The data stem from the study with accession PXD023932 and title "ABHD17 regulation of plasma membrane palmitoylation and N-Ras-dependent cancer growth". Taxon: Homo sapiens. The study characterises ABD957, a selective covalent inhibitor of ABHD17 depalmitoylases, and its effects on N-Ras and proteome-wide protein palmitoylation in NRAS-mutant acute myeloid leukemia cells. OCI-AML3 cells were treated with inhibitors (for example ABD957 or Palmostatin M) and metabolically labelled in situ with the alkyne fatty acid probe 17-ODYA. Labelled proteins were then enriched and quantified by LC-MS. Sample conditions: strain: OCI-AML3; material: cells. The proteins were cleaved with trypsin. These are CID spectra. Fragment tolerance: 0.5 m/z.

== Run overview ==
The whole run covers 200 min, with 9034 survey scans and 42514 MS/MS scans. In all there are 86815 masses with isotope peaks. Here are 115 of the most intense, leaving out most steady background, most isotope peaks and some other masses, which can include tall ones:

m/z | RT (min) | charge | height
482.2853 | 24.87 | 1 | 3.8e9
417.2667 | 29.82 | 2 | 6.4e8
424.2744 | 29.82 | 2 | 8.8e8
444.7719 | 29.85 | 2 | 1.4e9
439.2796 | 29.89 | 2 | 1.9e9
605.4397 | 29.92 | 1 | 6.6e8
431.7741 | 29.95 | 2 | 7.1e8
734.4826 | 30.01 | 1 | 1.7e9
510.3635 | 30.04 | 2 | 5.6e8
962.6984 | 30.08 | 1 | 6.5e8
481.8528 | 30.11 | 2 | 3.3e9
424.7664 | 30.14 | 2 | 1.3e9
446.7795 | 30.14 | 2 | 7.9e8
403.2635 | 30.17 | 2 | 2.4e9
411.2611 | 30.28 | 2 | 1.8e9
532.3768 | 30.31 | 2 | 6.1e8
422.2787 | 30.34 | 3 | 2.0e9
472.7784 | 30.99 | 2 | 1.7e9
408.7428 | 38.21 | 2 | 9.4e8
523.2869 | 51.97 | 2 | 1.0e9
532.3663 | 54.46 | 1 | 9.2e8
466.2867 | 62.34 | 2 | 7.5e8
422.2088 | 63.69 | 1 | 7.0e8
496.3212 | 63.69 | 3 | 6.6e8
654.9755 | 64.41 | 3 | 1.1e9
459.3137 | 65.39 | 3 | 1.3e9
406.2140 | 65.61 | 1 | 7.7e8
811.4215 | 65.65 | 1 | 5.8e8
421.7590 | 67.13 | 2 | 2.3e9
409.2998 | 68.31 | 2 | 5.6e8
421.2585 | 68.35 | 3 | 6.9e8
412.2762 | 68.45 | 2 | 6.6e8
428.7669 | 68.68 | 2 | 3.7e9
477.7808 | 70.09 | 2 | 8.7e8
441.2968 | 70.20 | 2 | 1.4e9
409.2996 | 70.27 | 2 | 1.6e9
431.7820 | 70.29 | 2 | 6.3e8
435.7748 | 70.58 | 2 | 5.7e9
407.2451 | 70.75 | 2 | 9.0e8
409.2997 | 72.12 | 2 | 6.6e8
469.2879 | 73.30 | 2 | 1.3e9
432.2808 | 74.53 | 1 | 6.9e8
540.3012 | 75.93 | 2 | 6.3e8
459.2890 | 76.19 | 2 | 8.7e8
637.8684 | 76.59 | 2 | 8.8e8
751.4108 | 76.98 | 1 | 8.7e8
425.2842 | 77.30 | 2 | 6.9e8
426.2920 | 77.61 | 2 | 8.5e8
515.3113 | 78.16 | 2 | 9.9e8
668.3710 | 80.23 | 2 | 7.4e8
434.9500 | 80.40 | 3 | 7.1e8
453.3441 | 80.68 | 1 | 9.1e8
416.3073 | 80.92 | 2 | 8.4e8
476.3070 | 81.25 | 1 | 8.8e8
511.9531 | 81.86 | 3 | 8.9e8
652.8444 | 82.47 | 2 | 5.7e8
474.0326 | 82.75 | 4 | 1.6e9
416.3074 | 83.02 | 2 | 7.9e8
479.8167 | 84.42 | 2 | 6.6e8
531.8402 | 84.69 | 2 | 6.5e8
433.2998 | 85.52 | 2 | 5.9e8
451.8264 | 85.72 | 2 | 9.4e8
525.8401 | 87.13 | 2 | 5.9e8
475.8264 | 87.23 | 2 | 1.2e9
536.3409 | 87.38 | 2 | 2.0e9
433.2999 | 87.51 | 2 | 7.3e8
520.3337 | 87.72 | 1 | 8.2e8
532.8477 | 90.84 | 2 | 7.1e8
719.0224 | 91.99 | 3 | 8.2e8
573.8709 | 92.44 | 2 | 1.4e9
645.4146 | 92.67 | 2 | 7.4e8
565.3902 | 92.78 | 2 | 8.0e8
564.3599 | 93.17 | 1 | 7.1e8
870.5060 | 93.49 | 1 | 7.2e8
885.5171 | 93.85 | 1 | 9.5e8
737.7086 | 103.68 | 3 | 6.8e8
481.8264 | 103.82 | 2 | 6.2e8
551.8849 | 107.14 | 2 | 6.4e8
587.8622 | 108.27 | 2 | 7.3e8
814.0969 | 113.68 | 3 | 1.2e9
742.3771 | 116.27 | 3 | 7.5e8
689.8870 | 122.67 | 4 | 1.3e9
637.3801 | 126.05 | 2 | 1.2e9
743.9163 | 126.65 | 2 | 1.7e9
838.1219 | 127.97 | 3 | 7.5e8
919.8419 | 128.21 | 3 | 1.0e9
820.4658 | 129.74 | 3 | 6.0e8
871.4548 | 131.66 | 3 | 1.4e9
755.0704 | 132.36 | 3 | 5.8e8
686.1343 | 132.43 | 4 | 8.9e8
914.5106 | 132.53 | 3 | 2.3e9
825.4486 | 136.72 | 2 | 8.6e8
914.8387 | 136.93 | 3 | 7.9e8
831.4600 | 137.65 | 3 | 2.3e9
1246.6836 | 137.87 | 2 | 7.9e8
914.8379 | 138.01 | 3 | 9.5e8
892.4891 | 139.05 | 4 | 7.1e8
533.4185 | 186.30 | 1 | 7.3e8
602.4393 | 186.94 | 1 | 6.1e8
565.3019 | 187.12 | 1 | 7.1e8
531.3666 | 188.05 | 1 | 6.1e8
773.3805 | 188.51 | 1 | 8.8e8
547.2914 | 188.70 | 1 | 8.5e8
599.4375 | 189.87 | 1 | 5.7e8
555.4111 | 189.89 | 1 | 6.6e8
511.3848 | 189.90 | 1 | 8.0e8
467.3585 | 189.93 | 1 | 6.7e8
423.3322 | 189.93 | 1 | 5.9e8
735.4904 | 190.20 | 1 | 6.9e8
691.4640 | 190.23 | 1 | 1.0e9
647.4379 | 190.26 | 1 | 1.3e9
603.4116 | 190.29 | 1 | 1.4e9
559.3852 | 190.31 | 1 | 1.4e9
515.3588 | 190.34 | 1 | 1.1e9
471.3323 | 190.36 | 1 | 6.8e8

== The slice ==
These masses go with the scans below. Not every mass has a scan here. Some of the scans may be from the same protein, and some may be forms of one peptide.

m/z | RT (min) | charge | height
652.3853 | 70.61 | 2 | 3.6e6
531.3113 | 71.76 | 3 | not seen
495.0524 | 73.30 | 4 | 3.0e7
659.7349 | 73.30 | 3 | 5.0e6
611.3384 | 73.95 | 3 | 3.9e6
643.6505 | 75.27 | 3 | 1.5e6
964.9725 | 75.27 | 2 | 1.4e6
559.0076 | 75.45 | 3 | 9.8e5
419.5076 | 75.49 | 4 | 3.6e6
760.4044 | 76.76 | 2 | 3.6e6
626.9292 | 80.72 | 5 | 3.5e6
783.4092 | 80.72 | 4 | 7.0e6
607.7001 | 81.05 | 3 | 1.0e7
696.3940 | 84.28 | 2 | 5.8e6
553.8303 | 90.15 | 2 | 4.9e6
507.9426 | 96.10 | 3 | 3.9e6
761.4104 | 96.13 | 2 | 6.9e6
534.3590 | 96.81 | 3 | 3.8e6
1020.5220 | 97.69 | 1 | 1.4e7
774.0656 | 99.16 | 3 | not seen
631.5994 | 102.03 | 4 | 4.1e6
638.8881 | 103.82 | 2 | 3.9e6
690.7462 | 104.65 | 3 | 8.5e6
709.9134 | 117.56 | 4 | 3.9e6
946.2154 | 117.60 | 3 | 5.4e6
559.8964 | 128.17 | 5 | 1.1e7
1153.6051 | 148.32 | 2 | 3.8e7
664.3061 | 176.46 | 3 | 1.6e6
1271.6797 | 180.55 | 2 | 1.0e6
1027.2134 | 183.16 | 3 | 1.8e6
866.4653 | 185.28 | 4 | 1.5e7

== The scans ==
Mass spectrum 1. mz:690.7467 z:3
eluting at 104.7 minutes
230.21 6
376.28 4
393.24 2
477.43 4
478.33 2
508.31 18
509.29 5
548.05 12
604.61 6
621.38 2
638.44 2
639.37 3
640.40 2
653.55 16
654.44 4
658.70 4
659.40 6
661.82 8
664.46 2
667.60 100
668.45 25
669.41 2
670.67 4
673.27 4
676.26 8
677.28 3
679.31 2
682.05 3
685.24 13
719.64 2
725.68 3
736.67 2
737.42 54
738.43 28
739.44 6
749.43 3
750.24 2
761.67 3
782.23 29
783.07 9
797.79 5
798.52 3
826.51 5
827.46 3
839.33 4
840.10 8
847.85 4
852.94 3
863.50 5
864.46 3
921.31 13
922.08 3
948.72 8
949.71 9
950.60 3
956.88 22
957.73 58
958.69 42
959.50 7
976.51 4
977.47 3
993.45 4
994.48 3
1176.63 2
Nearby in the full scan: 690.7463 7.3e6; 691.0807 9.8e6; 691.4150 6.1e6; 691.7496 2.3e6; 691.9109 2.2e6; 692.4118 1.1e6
Candidates, best first:
- [+229.1629]-YDLQNLK[+229.1629]PYTK[+229.1629]: 0.99
Fragment matches: 376.28 -> y1+; 393.24 -> b1+; 477.43 -> y2+; 508.31 -> b2+; 509.29 -> b2+ isotope; 548.05 -> y5++; 604.61 -> y6++; 621.38 -> b3+; 667.60 -> b7++; 725.68 -> y8++; 737.42 -> y4+; 738.43 -> y4+ isotope; 749.43 -> b4+; 750.24 -> b4+ isotope; 782.23 -> y9++; 863.50 -> b5+; 864.46 -> b5+ isotope; 976.51 -> b6+; 977.47 -> b6+ isotope

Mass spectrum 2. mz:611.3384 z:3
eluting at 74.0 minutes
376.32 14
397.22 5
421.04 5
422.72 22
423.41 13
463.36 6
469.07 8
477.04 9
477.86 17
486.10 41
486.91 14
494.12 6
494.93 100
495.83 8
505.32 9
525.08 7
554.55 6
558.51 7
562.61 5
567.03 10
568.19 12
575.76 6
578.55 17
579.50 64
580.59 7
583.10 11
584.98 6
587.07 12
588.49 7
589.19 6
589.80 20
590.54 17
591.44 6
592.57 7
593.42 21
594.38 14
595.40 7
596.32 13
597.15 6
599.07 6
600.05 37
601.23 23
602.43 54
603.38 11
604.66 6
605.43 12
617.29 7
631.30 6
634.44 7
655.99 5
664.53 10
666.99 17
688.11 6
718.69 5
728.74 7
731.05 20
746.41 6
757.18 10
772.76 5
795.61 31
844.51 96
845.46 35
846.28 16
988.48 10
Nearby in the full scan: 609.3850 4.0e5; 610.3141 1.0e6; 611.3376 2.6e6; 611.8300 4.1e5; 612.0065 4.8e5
Candidates, best first:
- NQEQMK[+229.1629]PLEEK[+229.1629]: 0.99
Fragment matches: 376.32 -> y1+; 422.72 -> y5++; 494.93 -> b6++; 505.32 -> y2+; 600.05 -> b8++; 605.43 -> precursor-H2O+++; 617.29 -> y3-NH3+; 631.30 -> b5+; 634.44 -> y3+; 664.53 -> b9++; 666.99 -> y7++; 731.05 -> y8++; 795.61 -> y9++; 844.51 -> y5+; 845.46 -> y5+ isotope; 988.48 -> b6+

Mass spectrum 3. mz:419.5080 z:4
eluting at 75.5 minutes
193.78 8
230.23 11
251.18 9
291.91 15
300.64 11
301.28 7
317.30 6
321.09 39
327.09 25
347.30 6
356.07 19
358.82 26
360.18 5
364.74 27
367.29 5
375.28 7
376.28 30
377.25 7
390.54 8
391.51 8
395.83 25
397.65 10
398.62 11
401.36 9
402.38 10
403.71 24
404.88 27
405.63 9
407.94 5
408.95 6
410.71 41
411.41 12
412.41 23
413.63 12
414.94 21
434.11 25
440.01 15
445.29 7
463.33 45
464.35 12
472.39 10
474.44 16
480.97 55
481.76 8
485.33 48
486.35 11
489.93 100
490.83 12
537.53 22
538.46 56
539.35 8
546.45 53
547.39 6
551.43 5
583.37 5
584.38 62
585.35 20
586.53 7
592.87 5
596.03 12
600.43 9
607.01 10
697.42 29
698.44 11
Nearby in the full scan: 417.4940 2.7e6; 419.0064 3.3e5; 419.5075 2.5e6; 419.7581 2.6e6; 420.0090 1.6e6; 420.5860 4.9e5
Candidates, best first:
- [+229.1629]-SPAVLHLQHSK[+229.1629]: 0.99
Fragment matches: 317.30 -> b1+; 364.74 -> y4++ or y7+++; 376.28 -> y1+; 377.25 -> y1+ isotope; 445.29 -> y2-H2O+; 463.33 -> y2+; 464.35 -> y2+ isotope; 474.44 -> b7++; 485.33 -> b3+; 486.35 -> b3+ isotope; 489.93 -> y6++; 538.46 -> b8++; 546.45 -> y7++; 583.37 -> y3-NH3+; 584.38 -> b4+; 585.35 -> b4+ isotope; 596.03 -> y8++; 600.43 -> y3+; 607.01 -> b9++; 697.42 -> b5+; 698.44 -> b5+ isotope

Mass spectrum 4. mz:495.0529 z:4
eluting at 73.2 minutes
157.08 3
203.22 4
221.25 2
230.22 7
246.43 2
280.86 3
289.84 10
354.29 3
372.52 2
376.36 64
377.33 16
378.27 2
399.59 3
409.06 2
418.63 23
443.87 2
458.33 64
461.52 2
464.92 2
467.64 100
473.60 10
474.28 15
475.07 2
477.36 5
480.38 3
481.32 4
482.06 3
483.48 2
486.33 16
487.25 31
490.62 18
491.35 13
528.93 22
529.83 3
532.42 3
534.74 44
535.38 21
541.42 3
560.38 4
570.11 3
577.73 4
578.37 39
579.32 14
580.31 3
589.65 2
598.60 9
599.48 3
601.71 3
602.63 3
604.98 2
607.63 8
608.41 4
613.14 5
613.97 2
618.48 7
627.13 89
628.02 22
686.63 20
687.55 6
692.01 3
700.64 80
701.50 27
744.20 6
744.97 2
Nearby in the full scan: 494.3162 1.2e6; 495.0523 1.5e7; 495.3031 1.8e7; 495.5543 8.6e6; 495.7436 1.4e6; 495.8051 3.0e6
Candidates, best first:
- [+229.1629]-RK[+229.1629]PIAGGGGFSDK[+229.1629]: 0.99
Fragment matches: 289.84 -> y3++; 376.36 -> y1+; 377.33 -> y1+ isotope; 418.63 -> b9+++; 467.64 -> b10+++; 474.28 -> y2-NH3+; 491.35 -> y2+; 534.74 -> b12+++; 578.37 -> y3+; 579.32 -> y3+ isotope; 598.60 -> b8++; 627.13 -> b9++; 700.64 -> b10++

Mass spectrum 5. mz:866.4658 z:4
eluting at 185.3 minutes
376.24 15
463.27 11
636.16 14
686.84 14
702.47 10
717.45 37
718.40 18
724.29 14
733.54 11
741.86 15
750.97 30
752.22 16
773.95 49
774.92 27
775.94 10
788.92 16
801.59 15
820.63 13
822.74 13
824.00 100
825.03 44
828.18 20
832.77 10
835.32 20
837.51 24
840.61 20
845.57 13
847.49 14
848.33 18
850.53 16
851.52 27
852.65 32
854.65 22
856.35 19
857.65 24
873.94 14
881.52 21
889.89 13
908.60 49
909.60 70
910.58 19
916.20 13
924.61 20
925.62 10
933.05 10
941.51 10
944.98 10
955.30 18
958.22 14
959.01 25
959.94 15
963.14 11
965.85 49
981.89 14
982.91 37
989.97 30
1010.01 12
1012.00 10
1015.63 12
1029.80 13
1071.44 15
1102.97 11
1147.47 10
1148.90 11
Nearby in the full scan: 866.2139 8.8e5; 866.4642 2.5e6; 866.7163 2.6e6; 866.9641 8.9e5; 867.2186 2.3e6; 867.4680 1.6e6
Candidates, best first:
- [+229.1629]-AIGALQEASEAYLVGLFEDTNLC[+57.0215]AIHAK[+229.1629]: 0.90
Fragment matches: 376.24 -> y1+; 717.45 -> b12++; 750.97 -> y11++; 773.95 -> b13++; 908.60 -> b16++; 909.60 -> y14++; 959.01 -> y15++; 1015.63 -> y16++

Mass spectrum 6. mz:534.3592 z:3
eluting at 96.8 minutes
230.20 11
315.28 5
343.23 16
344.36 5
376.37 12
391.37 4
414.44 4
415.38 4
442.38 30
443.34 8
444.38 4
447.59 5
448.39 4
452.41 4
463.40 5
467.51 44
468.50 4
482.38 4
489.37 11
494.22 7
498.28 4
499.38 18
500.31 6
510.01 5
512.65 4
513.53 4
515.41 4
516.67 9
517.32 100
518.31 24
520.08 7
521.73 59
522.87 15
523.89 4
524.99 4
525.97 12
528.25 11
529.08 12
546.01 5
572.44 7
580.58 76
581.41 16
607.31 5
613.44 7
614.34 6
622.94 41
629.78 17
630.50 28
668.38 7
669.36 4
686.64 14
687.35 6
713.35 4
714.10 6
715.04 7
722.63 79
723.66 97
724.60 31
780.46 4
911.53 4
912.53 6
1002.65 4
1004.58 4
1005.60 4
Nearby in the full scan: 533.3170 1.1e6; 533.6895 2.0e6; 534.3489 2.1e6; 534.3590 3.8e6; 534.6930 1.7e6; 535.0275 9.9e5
Candidates, best first:
- [+229.1629]-IVPELK[+229.1629]SK[+229.1629]: 0.95
Fragment matches: 315.28 -> a1+; 343.23 -> b1+; 376.37 -> y1+; 391.37 -> b5++; 442.38 -> b2+; 443.34 -> b2+ isotope; 463.40 -> y2+; 467.51 -> y4++; 580.58 -> y6++; 613.44 -> b7++; 629.78 -> y7++; 668.38 -> b4+

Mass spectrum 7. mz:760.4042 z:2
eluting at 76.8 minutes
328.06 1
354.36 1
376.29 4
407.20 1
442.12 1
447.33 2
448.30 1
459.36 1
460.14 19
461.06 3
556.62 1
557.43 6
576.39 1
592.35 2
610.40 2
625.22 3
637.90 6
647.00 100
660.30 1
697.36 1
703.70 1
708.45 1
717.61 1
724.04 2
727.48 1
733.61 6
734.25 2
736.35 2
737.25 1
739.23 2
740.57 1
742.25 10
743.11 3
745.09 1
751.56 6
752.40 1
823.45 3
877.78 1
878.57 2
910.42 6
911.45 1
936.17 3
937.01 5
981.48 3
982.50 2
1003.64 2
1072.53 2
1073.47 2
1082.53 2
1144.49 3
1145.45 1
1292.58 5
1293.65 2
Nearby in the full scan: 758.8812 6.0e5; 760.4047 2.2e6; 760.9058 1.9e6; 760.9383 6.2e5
Candidates, best first:
- NIPLTASSC[+57.0215]EAK[+229.1629]: 0.99
Fragment matches: 376.29 -> y1+; 447.33 -> y2+; 576.39 -> y3+; 610.40 -> b6+; 637.90 -> y10-H2O++; 647.00 -> y10++; 736.35 -> y4+; 737.25 -> y4+ isotope; 751.56 -> precursor-H2O++; 823.45 -> y5+; 910.42 -> y6+; 911.45 -> y6+ isotope; 981.48 -> y7+; 982.50 -> y7+ isotope; 1073.47 -> b10+; 1082.53 -> y8+; 1144.49 -> b11+; 1145.45 -> b11+ isotope; 1292.58 -> y10+; 1293.65 -> y10+ isotope

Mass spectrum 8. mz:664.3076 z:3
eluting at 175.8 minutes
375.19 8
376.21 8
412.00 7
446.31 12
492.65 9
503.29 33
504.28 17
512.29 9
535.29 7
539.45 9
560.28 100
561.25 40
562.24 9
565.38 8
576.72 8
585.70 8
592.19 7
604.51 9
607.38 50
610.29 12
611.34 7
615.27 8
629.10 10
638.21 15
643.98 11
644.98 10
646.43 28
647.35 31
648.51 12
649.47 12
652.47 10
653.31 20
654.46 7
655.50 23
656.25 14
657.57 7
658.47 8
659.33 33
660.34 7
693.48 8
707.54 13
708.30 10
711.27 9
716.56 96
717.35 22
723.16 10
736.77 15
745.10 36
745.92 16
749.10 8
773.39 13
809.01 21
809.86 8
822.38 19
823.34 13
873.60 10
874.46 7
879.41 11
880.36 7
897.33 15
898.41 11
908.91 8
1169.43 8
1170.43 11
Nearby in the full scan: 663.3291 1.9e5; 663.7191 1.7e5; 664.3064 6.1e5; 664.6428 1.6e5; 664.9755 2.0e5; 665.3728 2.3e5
Candidates, best first: no reliable match

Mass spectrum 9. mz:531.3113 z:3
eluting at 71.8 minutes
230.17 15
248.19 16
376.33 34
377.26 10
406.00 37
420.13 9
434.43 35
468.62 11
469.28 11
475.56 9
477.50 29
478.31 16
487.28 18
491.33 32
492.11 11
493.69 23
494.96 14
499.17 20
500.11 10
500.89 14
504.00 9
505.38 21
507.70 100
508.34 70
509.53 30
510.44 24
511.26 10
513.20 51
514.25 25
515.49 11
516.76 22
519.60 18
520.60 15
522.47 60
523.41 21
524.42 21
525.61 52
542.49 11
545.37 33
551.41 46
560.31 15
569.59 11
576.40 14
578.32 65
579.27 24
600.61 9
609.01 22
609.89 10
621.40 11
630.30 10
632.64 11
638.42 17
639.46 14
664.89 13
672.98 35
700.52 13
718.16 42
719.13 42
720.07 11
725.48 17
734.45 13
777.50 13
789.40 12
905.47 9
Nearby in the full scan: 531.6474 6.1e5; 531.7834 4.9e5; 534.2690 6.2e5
Compared with scan 4, this peptide measures about 385.27 Da lighter. Recurring here: that scan's y1+, y2+ and y3+. Moved by the same mass, divided by the ion's charge: scan 4's b8++ to 406.00 (b7++ here), b9++ to 434.43 (b8++ here), b10++ to 507.70 (b9++ here).
Candidates, best first:
- K[+229.1629]PIAGGGGFSDK[+229.1629]: 0.85
- [+229.1629]-KPIAGGGGFSDK[+229.1629]: 0.05
Fragment matches, assuming the first: 376.33 -> y1+; 406.00 -> b7++; 434.43 -> b8++; 477.50 -> y8++; 491.33 -> y2+; 507.70 -> b9++; 513.20 -> y9++; 525.61 -> precursor-H2O+++; 551.41 -> b10++; 560.31 -> y3-H2O+ or y10-H2O++; 569.59 -> y10++; 578.32 -> y3+; 579.27 -> y3+ isotope; 609.01 -> b11++ or y11-H2O++; 621.40 -> b4-H2O+; 725.48 -> y4+

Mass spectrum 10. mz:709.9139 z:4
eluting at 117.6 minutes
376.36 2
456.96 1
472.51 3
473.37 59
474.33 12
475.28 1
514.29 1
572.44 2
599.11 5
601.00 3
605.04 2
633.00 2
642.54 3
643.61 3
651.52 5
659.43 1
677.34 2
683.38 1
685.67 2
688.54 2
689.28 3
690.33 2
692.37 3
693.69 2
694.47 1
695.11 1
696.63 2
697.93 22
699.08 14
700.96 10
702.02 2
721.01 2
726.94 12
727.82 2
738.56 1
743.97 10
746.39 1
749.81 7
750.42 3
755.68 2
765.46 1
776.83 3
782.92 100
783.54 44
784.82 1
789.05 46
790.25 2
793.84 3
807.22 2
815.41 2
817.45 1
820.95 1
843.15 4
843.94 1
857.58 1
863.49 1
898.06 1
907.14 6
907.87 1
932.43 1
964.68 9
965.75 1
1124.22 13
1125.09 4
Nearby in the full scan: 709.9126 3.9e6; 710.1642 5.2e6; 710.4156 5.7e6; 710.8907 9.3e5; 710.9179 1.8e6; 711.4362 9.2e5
Candidates, best first:
- [+229.1629]-K[+229.1629]LSGDQITLPTTVDYSSVPK[+229.1629]: 0.99
Fragment matches: 473.37 -> y2+; 474.33 -> y2+ isotope; 572.44 -> y3+; 601.00 -> b7++; 651.52 -> b8++; 907.14 -> b13++; 964.68 -> b14++; 1124.22 -> b17-H2O++

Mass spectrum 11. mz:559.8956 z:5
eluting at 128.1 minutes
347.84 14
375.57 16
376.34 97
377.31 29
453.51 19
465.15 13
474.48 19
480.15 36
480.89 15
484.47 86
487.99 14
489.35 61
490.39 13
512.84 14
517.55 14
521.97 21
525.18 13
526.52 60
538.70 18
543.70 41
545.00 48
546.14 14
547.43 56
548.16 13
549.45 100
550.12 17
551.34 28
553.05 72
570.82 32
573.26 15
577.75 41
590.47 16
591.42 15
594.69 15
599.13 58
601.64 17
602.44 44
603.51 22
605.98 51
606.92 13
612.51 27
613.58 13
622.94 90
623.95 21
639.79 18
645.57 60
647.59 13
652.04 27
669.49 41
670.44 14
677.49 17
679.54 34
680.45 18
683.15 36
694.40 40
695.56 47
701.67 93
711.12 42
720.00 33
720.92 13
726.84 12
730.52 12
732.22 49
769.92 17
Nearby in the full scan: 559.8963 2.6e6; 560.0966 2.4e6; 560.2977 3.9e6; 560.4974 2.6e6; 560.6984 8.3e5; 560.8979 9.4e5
Candidates, best first: no confident match

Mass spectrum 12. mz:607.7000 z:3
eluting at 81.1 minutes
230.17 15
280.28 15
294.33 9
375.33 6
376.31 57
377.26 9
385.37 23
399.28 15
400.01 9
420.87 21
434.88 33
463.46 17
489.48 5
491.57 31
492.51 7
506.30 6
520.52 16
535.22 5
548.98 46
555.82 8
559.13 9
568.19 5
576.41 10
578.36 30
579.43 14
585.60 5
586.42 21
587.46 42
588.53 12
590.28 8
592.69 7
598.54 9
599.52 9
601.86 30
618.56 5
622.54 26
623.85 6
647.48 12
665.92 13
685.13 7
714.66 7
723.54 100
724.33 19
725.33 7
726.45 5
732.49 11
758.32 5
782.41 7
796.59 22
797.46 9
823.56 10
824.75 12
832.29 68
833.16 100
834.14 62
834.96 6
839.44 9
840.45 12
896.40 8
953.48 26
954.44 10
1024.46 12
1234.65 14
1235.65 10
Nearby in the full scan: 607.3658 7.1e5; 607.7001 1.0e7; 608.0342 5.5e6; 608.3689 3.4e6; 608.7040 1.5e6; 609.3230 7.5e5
Compared with scan 9, the neutral mass is about 229.17 Da heavier. The peaks in common include that scan's y1+ and y3+. Moved by the same mass, divided by the ion's charge: scan 9's b7++ to 520.52, b8++ to 548.98, b9++ to 622.54, b10++ to 665.92.
Candidates, best first:
- [+229.1629]-K[+229.1629]PIAGGGGFSDK[+229.1629]: 0.99
Fragment matches: 294.33 -> b1++; 376.31 -> y1+; 377.26 -> y1+ isotope; 399.28 -> b3++; 434.88 -> b4++; 463.46 -> b5++; 491.57 -> b6++ or y2+; 520.52 -> b7++; 548.98 -> b8++; 578.36 -> y3+; 579.43 -> y3+ isotope; 587.46 -> b1+; 588.53 -> b1+ isotope; 601.86 -> precursor-H2O+++; 622.54 -> b9++; 665.92 -> b10++; 714.66 -> b11-H2O++; 723.54 -> b11++; 782.41 -> y5+; 839.44 -> y6+; 896.40 -> y7+; 953.48 -> y8+; 954.44 -> y8+ isotope; 1024.46 -> y9+; 1234.65 -> y11+; 1235.65 -> y11+ isotope

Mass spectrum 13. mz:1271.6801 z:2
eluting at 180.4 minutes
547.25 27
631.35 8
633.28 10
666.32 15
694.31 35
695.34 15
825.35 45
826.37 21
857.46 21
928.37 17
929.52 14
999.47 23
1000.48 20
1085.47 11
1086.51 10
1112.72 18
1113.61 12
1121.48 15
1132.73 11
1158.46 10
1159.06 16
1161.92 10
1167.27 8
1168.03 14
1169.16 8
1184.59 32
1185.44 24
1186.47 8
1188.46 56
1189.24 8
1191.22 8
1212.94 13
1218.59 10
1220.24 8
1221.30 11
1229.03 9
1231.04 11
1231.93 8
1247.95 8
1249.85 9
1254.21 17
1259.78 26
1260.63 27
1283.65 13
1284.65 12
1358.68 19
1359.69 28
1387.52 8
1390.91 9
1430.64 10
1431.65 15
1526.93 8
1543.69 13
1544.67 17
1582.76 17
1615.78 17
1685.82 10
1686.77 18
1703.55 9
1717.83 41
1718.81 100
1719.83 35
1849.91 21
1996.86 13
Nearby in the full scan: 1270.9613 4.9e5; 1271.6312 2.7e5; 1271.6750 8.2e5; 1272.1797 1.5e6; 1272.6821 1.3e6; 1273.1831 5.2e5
Candidates, best first:
- [+229.1629]-TSEFMPYVVFIAAPELETLR: 0.99
Fragment matches: 547.25 -> b3+; 631.35 -> y5+; 666.32 -> a4+; 694.31 -> b4+; 695.34 -> b4+ isotope; 825.35 -> b5+; 826.37 -> b5+ isotope; 857.46 -> y7+; 928.37 -> y8+; 999.47 -> y9+; 1085.47 -> b7+; 1112.72 -> y10+; 1113.61 -> y10+ isotope; 1184.59 -> b8+; 1185.44 -> b8+ isotope; 1259.78 -> y11+; 1283.65 -> b9+; 1284.65 -> b9+ isotope; 1358.68 -> y12+; 1430.64 -> b10+; 1543.69 -> b11+; 1685.82 -> b13+; 1717.83 -> y15+

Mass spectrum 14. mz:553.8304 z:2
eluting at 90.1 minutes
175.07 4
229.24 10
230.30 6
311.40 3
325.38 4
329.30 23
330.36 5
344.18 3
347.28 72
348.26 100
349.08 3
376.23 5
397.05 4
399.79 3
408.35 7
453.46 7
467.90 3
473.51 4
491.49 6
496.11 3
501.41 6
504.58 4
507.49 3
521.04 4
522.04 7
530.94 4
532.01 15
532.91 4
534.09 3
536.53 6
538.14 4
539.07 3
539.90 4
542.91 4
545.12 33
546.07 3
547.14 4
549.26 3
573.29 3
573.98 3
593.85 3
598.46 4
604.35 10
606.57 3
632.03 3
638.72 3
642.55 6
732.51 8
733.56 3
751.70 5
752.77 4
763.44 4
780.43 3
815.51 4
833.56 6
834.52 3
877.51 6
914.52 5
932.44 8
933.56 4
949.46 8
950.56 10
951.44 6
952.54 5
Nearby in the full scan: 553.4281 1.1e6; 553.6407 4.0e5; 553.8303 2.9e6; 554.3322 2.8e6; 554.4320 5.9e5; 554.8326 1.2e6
Candidates, best first:
- [+229.1629]-NFLQTVR: 0.90
Fragment matches: 175.07 -> y1+; 344.18 -> b1+; 491.49 -> b2+; 545.12 -> precursor-H2O++; 598.46 -> y5-H2O+; 604.35 -> b3+; 732.51 -> b4+; 733.56 -> b4+ isotope; 763.44 -> y6+; 815.51 -> b5-H2O+; 833.56 -> b5+; 834.52 -> b5+ isotope; 914.52 -> b6-H2O+

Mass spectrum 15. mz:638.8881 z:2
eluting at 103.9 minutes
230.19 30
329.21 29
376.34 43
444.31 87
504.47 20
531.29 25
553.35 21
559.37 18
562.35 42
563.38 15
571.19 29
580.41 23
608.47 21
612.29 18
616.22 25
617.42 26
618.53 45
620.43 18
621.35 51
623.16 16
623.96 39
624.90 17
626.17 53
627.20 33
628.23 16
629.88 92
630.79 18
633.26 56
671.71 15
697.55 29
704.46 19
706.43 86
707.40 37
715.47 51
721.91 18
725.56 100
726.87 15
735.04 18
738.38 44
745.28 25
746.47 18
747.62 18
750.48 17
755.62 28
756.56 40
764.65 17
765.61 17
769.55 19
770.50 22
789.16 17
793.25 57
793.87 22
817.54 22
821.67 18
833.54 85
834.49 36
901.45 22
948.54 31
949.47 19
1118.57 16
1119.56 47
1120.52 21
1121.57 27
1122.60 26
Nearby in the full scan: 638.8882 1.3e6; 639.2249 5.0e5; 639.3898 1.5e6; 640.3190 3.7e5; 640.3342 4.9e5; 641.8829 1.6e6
Candidates, best first:
- [+229.1629]-VDSIAWK[+229.1629]: 0.99
Fragment matches: 329.21 -> b1+; 376.34 -> y1+; 444.31 -> b2+; 531.29 -> b3+; 562.35 -> y2+; 563.38 -> y2+ isotope; 629.88 -> precursor-H2O++; 633.26 -> y3+; 715.47 -> b5+; 746.47 -> y4+; 833.54 -> y5+; 834.49 -> y5+ isotope; 901.45 -> b6+; 948.54 -> y6+; 949.47 -> y6+ isotope

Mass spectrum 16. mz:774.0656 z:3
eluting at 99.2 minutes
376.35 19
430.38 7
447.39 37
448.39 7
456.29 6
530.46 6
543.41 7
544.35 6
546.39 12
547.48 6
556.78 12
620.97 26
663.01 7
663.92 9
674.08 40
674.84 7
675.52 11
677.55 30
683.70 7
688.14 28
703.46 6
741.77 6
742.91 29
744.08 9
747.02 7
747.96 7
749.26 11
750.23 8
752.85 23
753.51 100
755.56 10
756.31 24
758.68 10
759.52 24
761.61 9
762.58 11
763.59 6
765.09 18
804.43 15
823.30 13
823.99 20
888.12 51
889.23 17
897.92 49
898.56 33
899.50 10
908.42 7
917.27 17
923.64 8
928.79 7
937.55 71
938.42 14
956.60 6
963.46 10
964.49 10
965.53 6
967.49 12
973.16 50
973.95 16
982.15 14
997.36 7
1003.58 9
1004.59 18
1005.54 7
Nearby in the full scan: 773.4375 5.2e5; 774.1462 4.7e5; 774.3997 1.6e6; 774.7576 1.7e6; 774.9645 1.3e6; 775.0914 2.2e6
Candidates, best first:
- NAEFDRHEIQIYEEVAK[+229.1629]: 0.99
Fragment matches: 376.35 -> y1+; 430.38 -> y2-NH3+; 447.39 -> y2+; 448.39 -> y2+ isotope; 546.39 -> y3+; 556.78 -> b9++; 620.97 -> b10++; 675.52 -> y4+; 677.55 -> b11++; 804.43 -> y5+; 823.30 -> b13++; 888.12 -> b14++; 937.55 -> b15++; 967.49 -> y6+; 973.16 -> b16++; 1003.58 -> y14++

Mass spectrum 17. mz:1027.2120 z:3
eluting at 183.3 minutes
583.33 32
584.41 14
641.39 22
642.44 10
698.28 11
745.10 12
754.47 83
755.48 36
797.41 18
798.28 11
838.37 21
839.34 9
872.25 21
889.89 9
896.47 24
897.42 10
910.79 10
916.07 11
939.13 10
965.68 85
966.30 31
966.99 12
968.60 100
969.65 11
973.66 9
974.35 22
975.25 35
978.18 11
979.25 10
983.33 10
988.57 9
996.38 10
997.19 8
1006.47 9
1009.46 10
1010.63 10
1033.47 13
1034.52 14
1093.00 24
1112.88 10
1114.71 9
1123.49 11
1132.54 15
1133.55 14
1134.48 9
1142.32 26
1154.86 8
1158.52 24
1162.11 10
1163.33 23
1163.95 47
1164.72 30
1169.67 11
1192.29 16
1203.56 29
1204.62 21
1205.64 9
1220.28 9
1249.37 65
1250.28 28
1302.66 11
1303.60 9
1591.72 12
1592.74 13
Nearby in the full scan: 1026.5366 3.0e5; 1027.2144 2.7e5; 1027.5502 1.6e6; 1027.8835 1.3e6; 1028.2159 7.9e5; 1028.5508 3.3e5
Candidates, best first:
- [+229.1629]-LAVQLPPGEDLNDWVAVHVVDFFNR: 0.99
Fragment matches: 583.33 -> y4+; 584.41 -> y4+ isotope; 641.39 -> b4+; 642.44 -> b4+ isotope; 698.28 -> y5+; 745.10 -> y12++; 754.47 -> b5+; 755.48 -> b5+ isotope; 797.41 -> y6+; 798.28 -> y6+ isotope; 896.47 -> y7+; 897.42 -> y7+ isotope; 916.07 -> y15++; 939.13 -> b15++; 965.68 -> b16-H2O++; 973.66 -> y16++; 988.57 -> b8-NH3+; 1033.47 -> y8+; 1132.54 -> y9+; 1142.32 -> b19++; 1163.95 -> y20++; 1203.56 -> y10+; 1204.62 -> y10+ isotope; 1220.28 -> y21++; 1249.37 -> b21++; 1302.66 -> y11+; 1303.60 -> y11+ isotope

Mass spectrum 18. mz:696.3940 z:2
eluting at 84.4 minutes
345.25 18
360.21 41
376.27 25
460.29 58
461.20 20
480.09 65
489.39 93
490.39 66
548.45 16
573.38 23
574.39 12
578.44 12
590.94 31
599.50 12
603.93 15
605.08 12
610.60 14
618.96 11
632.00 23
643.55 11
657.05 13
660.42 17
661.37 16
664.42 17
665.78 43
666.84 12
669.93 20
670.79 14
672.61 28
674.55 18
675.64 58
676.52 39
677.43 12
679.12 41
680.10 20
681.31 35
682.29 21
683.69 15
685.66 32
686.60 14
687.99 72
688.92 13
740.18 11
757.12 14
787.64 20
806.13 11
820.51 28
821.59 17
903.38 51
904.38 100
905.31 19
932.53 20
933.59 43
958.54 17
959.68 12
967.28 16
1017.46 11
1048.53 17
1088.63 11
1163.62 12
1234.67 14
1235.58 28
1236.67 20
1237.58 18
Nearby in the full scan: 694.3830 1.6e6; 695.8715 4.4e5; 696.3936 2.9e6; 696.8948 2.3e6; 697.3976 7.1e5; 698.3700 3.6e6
Candidates, best first:
- [+229.1629]-DDLSGADIK[+229.1629]: 0.99
Fragment matches: 345.25 -> b1+; 376.27 -> y1+; 460.29 -> b2+; 461.20 -> b2+ isotope; 489.39 -> y2+; 573.38 -> b3+; 660.42 -> b4+; 675.64 -> y4+; 903.38 -> b7+; 932.53 -> y7+

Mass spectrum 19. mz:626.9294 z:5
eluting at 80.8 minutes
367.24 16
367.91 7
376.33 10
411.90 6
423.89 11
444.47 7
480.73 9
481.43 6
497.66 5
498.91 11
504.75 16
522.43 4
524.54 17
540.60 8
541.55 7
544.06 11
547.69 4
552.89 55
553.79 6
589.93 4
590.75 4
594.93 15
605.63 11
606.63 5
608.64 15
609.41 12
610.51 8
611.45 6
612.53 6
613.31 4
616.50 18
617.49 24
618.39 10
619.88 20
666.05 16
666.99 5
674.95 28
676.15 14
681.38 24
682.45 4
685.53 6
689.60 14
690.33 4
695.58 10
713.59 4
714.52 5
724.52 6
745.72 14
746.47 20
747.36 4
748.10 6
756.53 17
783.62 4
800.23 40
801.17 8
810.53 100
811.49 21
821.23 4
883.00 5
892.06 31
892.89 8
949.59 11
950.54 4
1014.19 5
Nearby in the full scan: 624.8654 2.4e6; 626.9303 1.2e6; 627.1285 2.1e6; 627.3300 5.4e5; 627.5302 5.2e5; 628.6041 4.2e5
Candidates, best first:
- [+229.1629]-K[+229.1629]EEEEEEEEYDEGSNLK[+229.1629]K[+229.1629]: 0.99
Fragment matches: 367.24 -> y2++; 376.33 -> y1+; 504.75 -> y9+++; 524.54 -> y5++; 674.95 -> y8++; 681.38 -> b7++; 756.53 -> y9++; 810.53 -> b9++; 892.06 -> b10++; 949.59 -> b11++

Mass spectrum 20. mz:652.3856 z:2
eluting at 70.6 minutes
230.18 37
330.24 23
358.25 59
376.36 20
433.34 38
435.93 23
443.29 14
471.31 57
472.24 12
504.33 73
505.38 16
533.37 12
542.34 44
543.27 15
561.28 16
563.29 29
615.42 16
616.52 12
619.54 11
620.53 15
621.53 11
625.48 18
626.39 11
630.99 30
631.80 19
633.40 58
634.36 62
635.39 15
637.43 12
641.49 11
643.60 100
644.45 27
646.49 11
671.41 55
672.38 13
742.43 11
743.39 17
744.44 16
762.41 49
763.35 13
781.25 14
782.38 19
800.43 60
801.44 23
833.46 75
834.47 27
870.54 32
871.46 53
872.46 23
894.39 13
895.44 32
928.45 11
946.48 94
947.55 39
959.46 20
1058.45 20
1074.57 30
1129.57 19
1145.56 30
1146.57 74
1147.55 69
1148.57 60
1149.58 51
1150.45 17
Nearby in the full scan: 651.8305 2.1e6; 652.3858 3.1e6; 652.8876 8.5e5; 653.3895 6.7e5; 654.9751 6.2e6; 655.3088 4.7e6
Candidates, best first:
- [+229.1629]-QLAEEAGK[+229.1629]: 0.95
Fragment matches: 330.24 -> a1+; 358.25 -> b1+; 376.36 -> y1+; 433.34 -> y2+; 443.29 -> a2+; 471.31 -> b2+; 472.24 -> b2+ isotope; 504.33 -> y3+; 505.38 -> y3+ isotope; 542.34 -> b3+; 543.27 -> b3+ isotope; 633.40 -> y4+; 643.60 -> precursor-H2O++; 671.41 -> b4+; 672.38 -> b4+ isotope; 762.41 -> y5+; 763.35 -> y5+ isotope; 782.38 -> b5-H2O+; 800.43 -> b5+; 801.44 -> b5+ isotope; 833.46 -> y6+; 834.47 -> y6+ isotope; 871.46 -> b6+; 872.46 -> b6+ isotope; 928.45 -> b7+; 946.48 -> y7+; 947.55 -> y7+ isotope

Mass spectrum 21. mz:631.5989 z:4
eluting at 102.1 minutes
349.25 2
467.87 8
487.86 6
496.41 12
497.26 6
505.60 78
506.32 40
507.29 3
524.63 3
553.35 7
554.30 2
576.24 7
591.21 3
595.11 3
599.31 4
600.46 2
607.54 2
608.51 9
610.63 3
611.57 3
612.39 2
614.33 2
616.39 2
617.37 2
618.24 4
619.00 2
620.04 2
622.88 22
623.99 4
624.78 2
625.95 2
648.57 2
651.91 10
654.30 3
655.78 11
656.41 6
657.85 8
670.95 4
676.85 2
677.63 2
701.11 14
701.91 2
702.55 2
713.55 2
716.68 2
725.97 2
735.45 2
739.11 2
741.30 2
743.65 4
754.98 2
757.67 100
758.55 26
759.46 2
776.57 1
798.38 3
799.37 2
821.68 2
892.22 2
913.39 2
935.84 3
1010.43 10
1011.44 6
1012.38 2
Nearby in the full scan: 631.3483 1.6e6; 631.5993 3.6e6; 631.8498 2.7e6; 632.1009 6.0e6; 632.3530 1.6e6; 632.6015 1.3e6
Candidates, best first:
- [+229.1629]-K[+229.1629]REPLNFGIPDGSTGFSSR: 0.99
Fragment matches: 496.41 -> y4+; 505.60 -> b9+++ or y10++; 553.35 -> y5+; 554.30 -> y5+ isotope; 654.30 -> y6+; 655.78 -> y13-H2O++ or y13-NH3++; 657.85 -> b14+++; 701.11 -> b8++; 743.65 -> b2+; 757.67 -> b9++; 798.38 -> y8+; 799.37 -> y8+ isotope; 892.22 -> b12++; 935.84 -> b13++; 1010.43 -> y10+; 1011.44 -> y10+ isotope

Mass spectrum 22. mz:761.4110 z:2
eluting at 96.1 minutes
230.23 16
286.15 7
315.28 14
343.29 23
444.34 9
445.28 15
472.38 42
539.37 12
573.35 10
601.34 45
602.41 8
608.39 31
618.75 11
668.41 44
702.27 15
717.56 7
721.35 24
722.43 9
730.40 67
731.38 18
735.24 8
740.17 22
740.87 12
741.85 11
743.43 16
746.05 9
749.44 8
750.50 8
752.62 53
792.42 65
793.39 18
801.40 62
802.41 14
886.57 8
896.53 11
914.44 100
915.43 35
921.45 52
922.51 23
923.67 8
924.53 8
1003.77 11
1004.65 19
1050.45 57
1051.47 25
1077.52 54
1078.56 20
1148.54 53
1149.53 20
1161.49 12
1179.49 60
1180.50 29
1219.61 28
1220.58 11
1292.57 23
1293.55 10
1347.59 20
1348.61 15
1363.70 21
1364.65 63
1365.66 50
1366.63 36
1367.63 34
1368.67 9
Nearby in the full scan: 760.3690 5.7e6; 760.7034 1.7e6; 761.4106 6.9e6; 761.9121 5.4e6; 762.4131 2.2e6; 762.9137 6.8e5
Candidates, best first:
- [+229.1629]-LEEEALYAAQR: 0.99
Fragment matches: 286.15 -> y2-NH3+; 315.28 -> a1+; 343.29 -> b1+; 444.34 -> a2+; 445.28 -> y4+; 472.38 -> b2+; 573.35 -> a3+; 601.34 -> b3+; 602.41 -> b3+ isotope; 608.39 -> y5+; 702.27 -> a4+; 721.35 -> y6+; 722.43 -> y6+ isotope; 730.40 -> b4+; 731.38 -> b4+ isotope; 752.62 -> precursor-H2O++; 792.42 -> y7+; 793.39 -> y7+ isotope; 801.40 -> b5+; 802.41 -> b5+ isotope; 886.57 -> a6+; 896.53 -> b6-H2O+; 914.44 -> b6+; 915.43 -> b6+ isotope; 921.45 -> y8+; 922.51 -> y8+ isotope; 1050.45 -> y9+; 1051.47 -> y9+ isotope; 1077.52 -> b7+; 1078.56 -> b7+ isotope; 1148.54 -> b8+; 1149.53 -> b8+ isotope; 1161.49 -> y10-H2O+; 1179.49 -> y10+; 1180.50 -> y10+ isotope; 1219.61 -> b9+; 1220.58 -> b9+ isotope; 1347.59 -> b10+; 1348.61 -> b10+ isotope

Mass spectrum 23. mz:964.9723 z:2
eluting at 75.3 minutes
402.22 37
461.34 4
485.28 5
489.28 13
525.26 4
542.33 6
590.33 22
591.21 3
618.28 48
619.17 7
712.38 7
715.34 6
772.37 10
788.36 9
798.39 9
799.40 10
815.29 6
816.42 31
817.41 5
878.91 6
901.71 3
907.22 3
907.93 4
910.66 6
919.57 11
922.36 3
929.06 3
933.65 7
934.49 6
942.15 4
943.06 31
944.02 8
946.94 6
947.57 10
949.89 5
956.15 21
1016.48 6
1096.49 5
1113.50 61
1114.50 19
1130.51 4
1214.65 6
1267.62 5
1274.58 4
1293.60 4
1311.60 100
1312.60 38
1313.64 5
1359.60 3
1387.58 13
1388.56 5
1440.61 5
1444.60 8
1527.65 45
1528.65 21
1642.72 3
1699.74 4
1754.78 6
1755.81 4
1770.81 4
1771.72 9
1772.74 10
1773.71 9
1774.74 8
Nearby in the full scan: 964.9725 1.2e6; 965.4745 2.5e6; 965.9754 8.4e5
Candidates, best first:
- [+229.1629]-GDSEPTPGC[+57.0215]SGLGPGGVR: 0.99
Fragment matches: 402.22 -> b2+; 461.34 -> a3+; 485.28 -> y5+; 489.28 -> b3+; 525.26 -> y6-NH3+; 542.33 -> y6+; 590.33 -> a4+; 618.28 -> b4+; 619.17 -> b4+ isotope; 712.38 -> y8+; 715.34 -> b5+; 788.36 -> a6+; 798.39 -> b6-H2O+; 799.40 -> y9+; 816.42 -> b6+; 817.41 -> b6+ isotope; 956.15 -> precursor-H2O++; 1016.48 -> y11+; 1096.49 -> y12-NH3+; 1113.50 -> y12+; 1114.50 -> y12+ isotope; 1130.51 -> b9+; 1214.65 -> y13+; 1274.58 -> b11+; 1293.60 -> y14-H2O+; 1311.60 -> y14+; 1312.60 -> y14+ isotope; 1359.60 -> a12+; 1387.58 -> b12+; 1388.56 -> b12+ isotope; 1440.61 -> y15+; 1444.60 -> b13+; 1527.65 -> y16+; 1528.65 -> y16+ isotope; 1642.72 -> y17+; 1754.78 -> b17+; 1755.81 -> b17+ isotope

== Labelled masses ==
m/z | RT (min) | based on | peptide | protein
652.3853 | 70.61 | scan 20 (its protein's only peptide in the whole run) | [+229.1629]-QLAEEAGK[+229.1629] | IRF8 (rests on one peptide)
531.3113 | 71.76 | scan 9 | K[+229.1629]PIAGGGGFSDK[+229.1629] (site uncertain) | CD99L2
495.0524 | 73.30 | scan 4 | [+229.1629]-RK[+229.1629]PIAGGGGFSDK[+229.1629] | CD99L2
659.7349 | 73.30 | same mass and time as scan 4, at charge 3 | [+229.1629]-RK[+229.1629]PIAGGGGFSDK[+229.1629] | CD99L2
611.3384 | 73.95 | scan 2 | NQEQMK[+229.1629]PLEEK[+229.1629] | PSMC1
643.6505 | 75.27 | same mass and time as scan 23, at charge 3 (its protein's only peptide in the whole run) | [+229.1629]-GDSEPTPGC[+57.0215]SGLGPGGVR | TSEN15 (rests on one peptide)
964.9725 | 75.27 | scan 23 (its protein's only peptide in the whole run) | [+229.1629]-GDSEPTPGC[+57.0215]SGLGPGGVR | TSEN15 (rests on one peptide)
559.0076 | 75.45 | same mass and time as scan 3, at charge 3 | [+229.1629]-SPAVLHLQHSK[+229.1629] | INPP5D
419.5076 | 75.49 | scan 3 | [+229.1629]-SPAVLHLQHSK[+229.1629] | INPP5D
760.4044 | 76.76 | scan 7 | NIPLTASSC[+57.0215]EAK[+229.1629] | INPP5D
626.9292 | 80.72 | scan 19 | [+229.1629]-K[+229.1629]EEEEEEEEYDEGSNLK[+229.1629]K[+229.1629] | MLEC
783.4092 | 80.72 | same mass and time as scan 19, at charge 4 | [+229.1629]-K[+229.1629]EEEEEEEEYDEGSNLK[+229.1629]K[+229.1629] | MLEC
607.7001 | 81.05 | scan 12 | [+229.1629]-K[+229.1629]PIAGGGGFSDK[+229.1629] | CD99L2
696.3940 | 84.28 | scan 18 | [+229.1629]-DDLSGADIK[+229.1629] | PSMC1
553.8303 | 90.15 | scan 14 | [+229.1629]-NFLQTVR | MOB3A
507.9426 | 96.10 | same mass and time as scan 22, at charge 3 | [+229.1629]-LEEEALYAAQR | AP1AR
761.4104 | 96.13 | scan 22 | [+229.1629]-LEEEALYAAQR | AP1AR
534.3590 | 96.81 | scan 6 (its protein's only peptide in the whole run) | [+229.1629]-IVPELK[+229.1629]SK[+229.1629] | CTDP1 (rests on one peptide)
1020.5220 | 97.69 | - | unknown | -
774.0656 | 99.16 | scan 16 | NAEFDRHEIQIYEEVAK[+229.1629] | PALS2
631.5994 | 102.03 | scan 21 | [+229.1629]-K[+229.1629]REPLNFGIPDGSTGFSSR | EBAG9
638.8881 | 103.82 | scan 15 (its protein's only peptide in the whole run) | [+229.1629]-VDSIAWK[+229.1629] | CD244 (rests on one peptide)
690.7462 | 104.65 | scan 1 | [+229.1629]-YDLQNLK[+229.1629]PYTK[+229.1629] | PTPRC
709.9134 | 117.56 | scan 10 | [+229.1629]-K[+229.1629]LSGDQITLPTTVDYSSVPK[+229.1629] | EBAG9
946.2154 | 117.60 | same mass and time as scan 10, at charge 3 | [+229.1629]-K[+229.1629]LSGDQITLPTTVDYSSVPK[+229.1629] | EBAG9
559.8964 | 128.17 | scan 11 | unknown | -
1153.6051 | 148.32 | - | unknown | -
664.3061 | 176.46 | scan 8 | unknown | -
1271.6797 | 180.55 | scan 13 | [+229.1629]-TSEFMPYVVFIAAPELETLR | PALS2
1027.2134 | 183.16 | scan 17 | [+229.1629]-LAVQLPPGEDLNDWVAVHVVDFFNR | MOB3A
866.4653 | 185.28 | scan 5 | [+229.1629]-AIGALQEASEAYLVGLFEDTNLC[+57.0215]AIHAK[+229.1629] | H3-3A

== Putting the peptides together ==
- Scans 2 and 18: 2 peptides of 26S proteasome regulatory subunit 4 (PSMC1, P62191). These scans cover residues 81-91 and 388-396 of its 440 residues.
- Scans 3 and 7: 2 peptides of Phosphatidylinositol 3,4,5-trisphosphate 5-phosphatase 1 (INPP5D, Q92835). These scans cover residues 130-141 and 1147-1157 of its 1189 residues.
- Scans 4, 9 and 12: 2 peptides of CD99 antigen-like protein 2 (CD99L2, Q8TCZ2). These scans cover residues 136-148 of its 262 residues.
- Scans 10 and 21: 2 peptides of Receptor-binding cancer antigen expressed on SiSo cells (EBAG9, O00559). These scans cover residues 34-53 and 112-130 of its 213 residues.
- Scans 13 and 16: 2 peptides of Protein PALS2 (PALS2, Q9NZW5). These scans cover residues 316-332 and 446-465 of its 540 residues.
- Scans 14 and 17: 2 peptides of MOB kinase activator 3A (MOB3A, Q96BX8). These scans cover residues 47-71 and 147-153 of its 217 residues.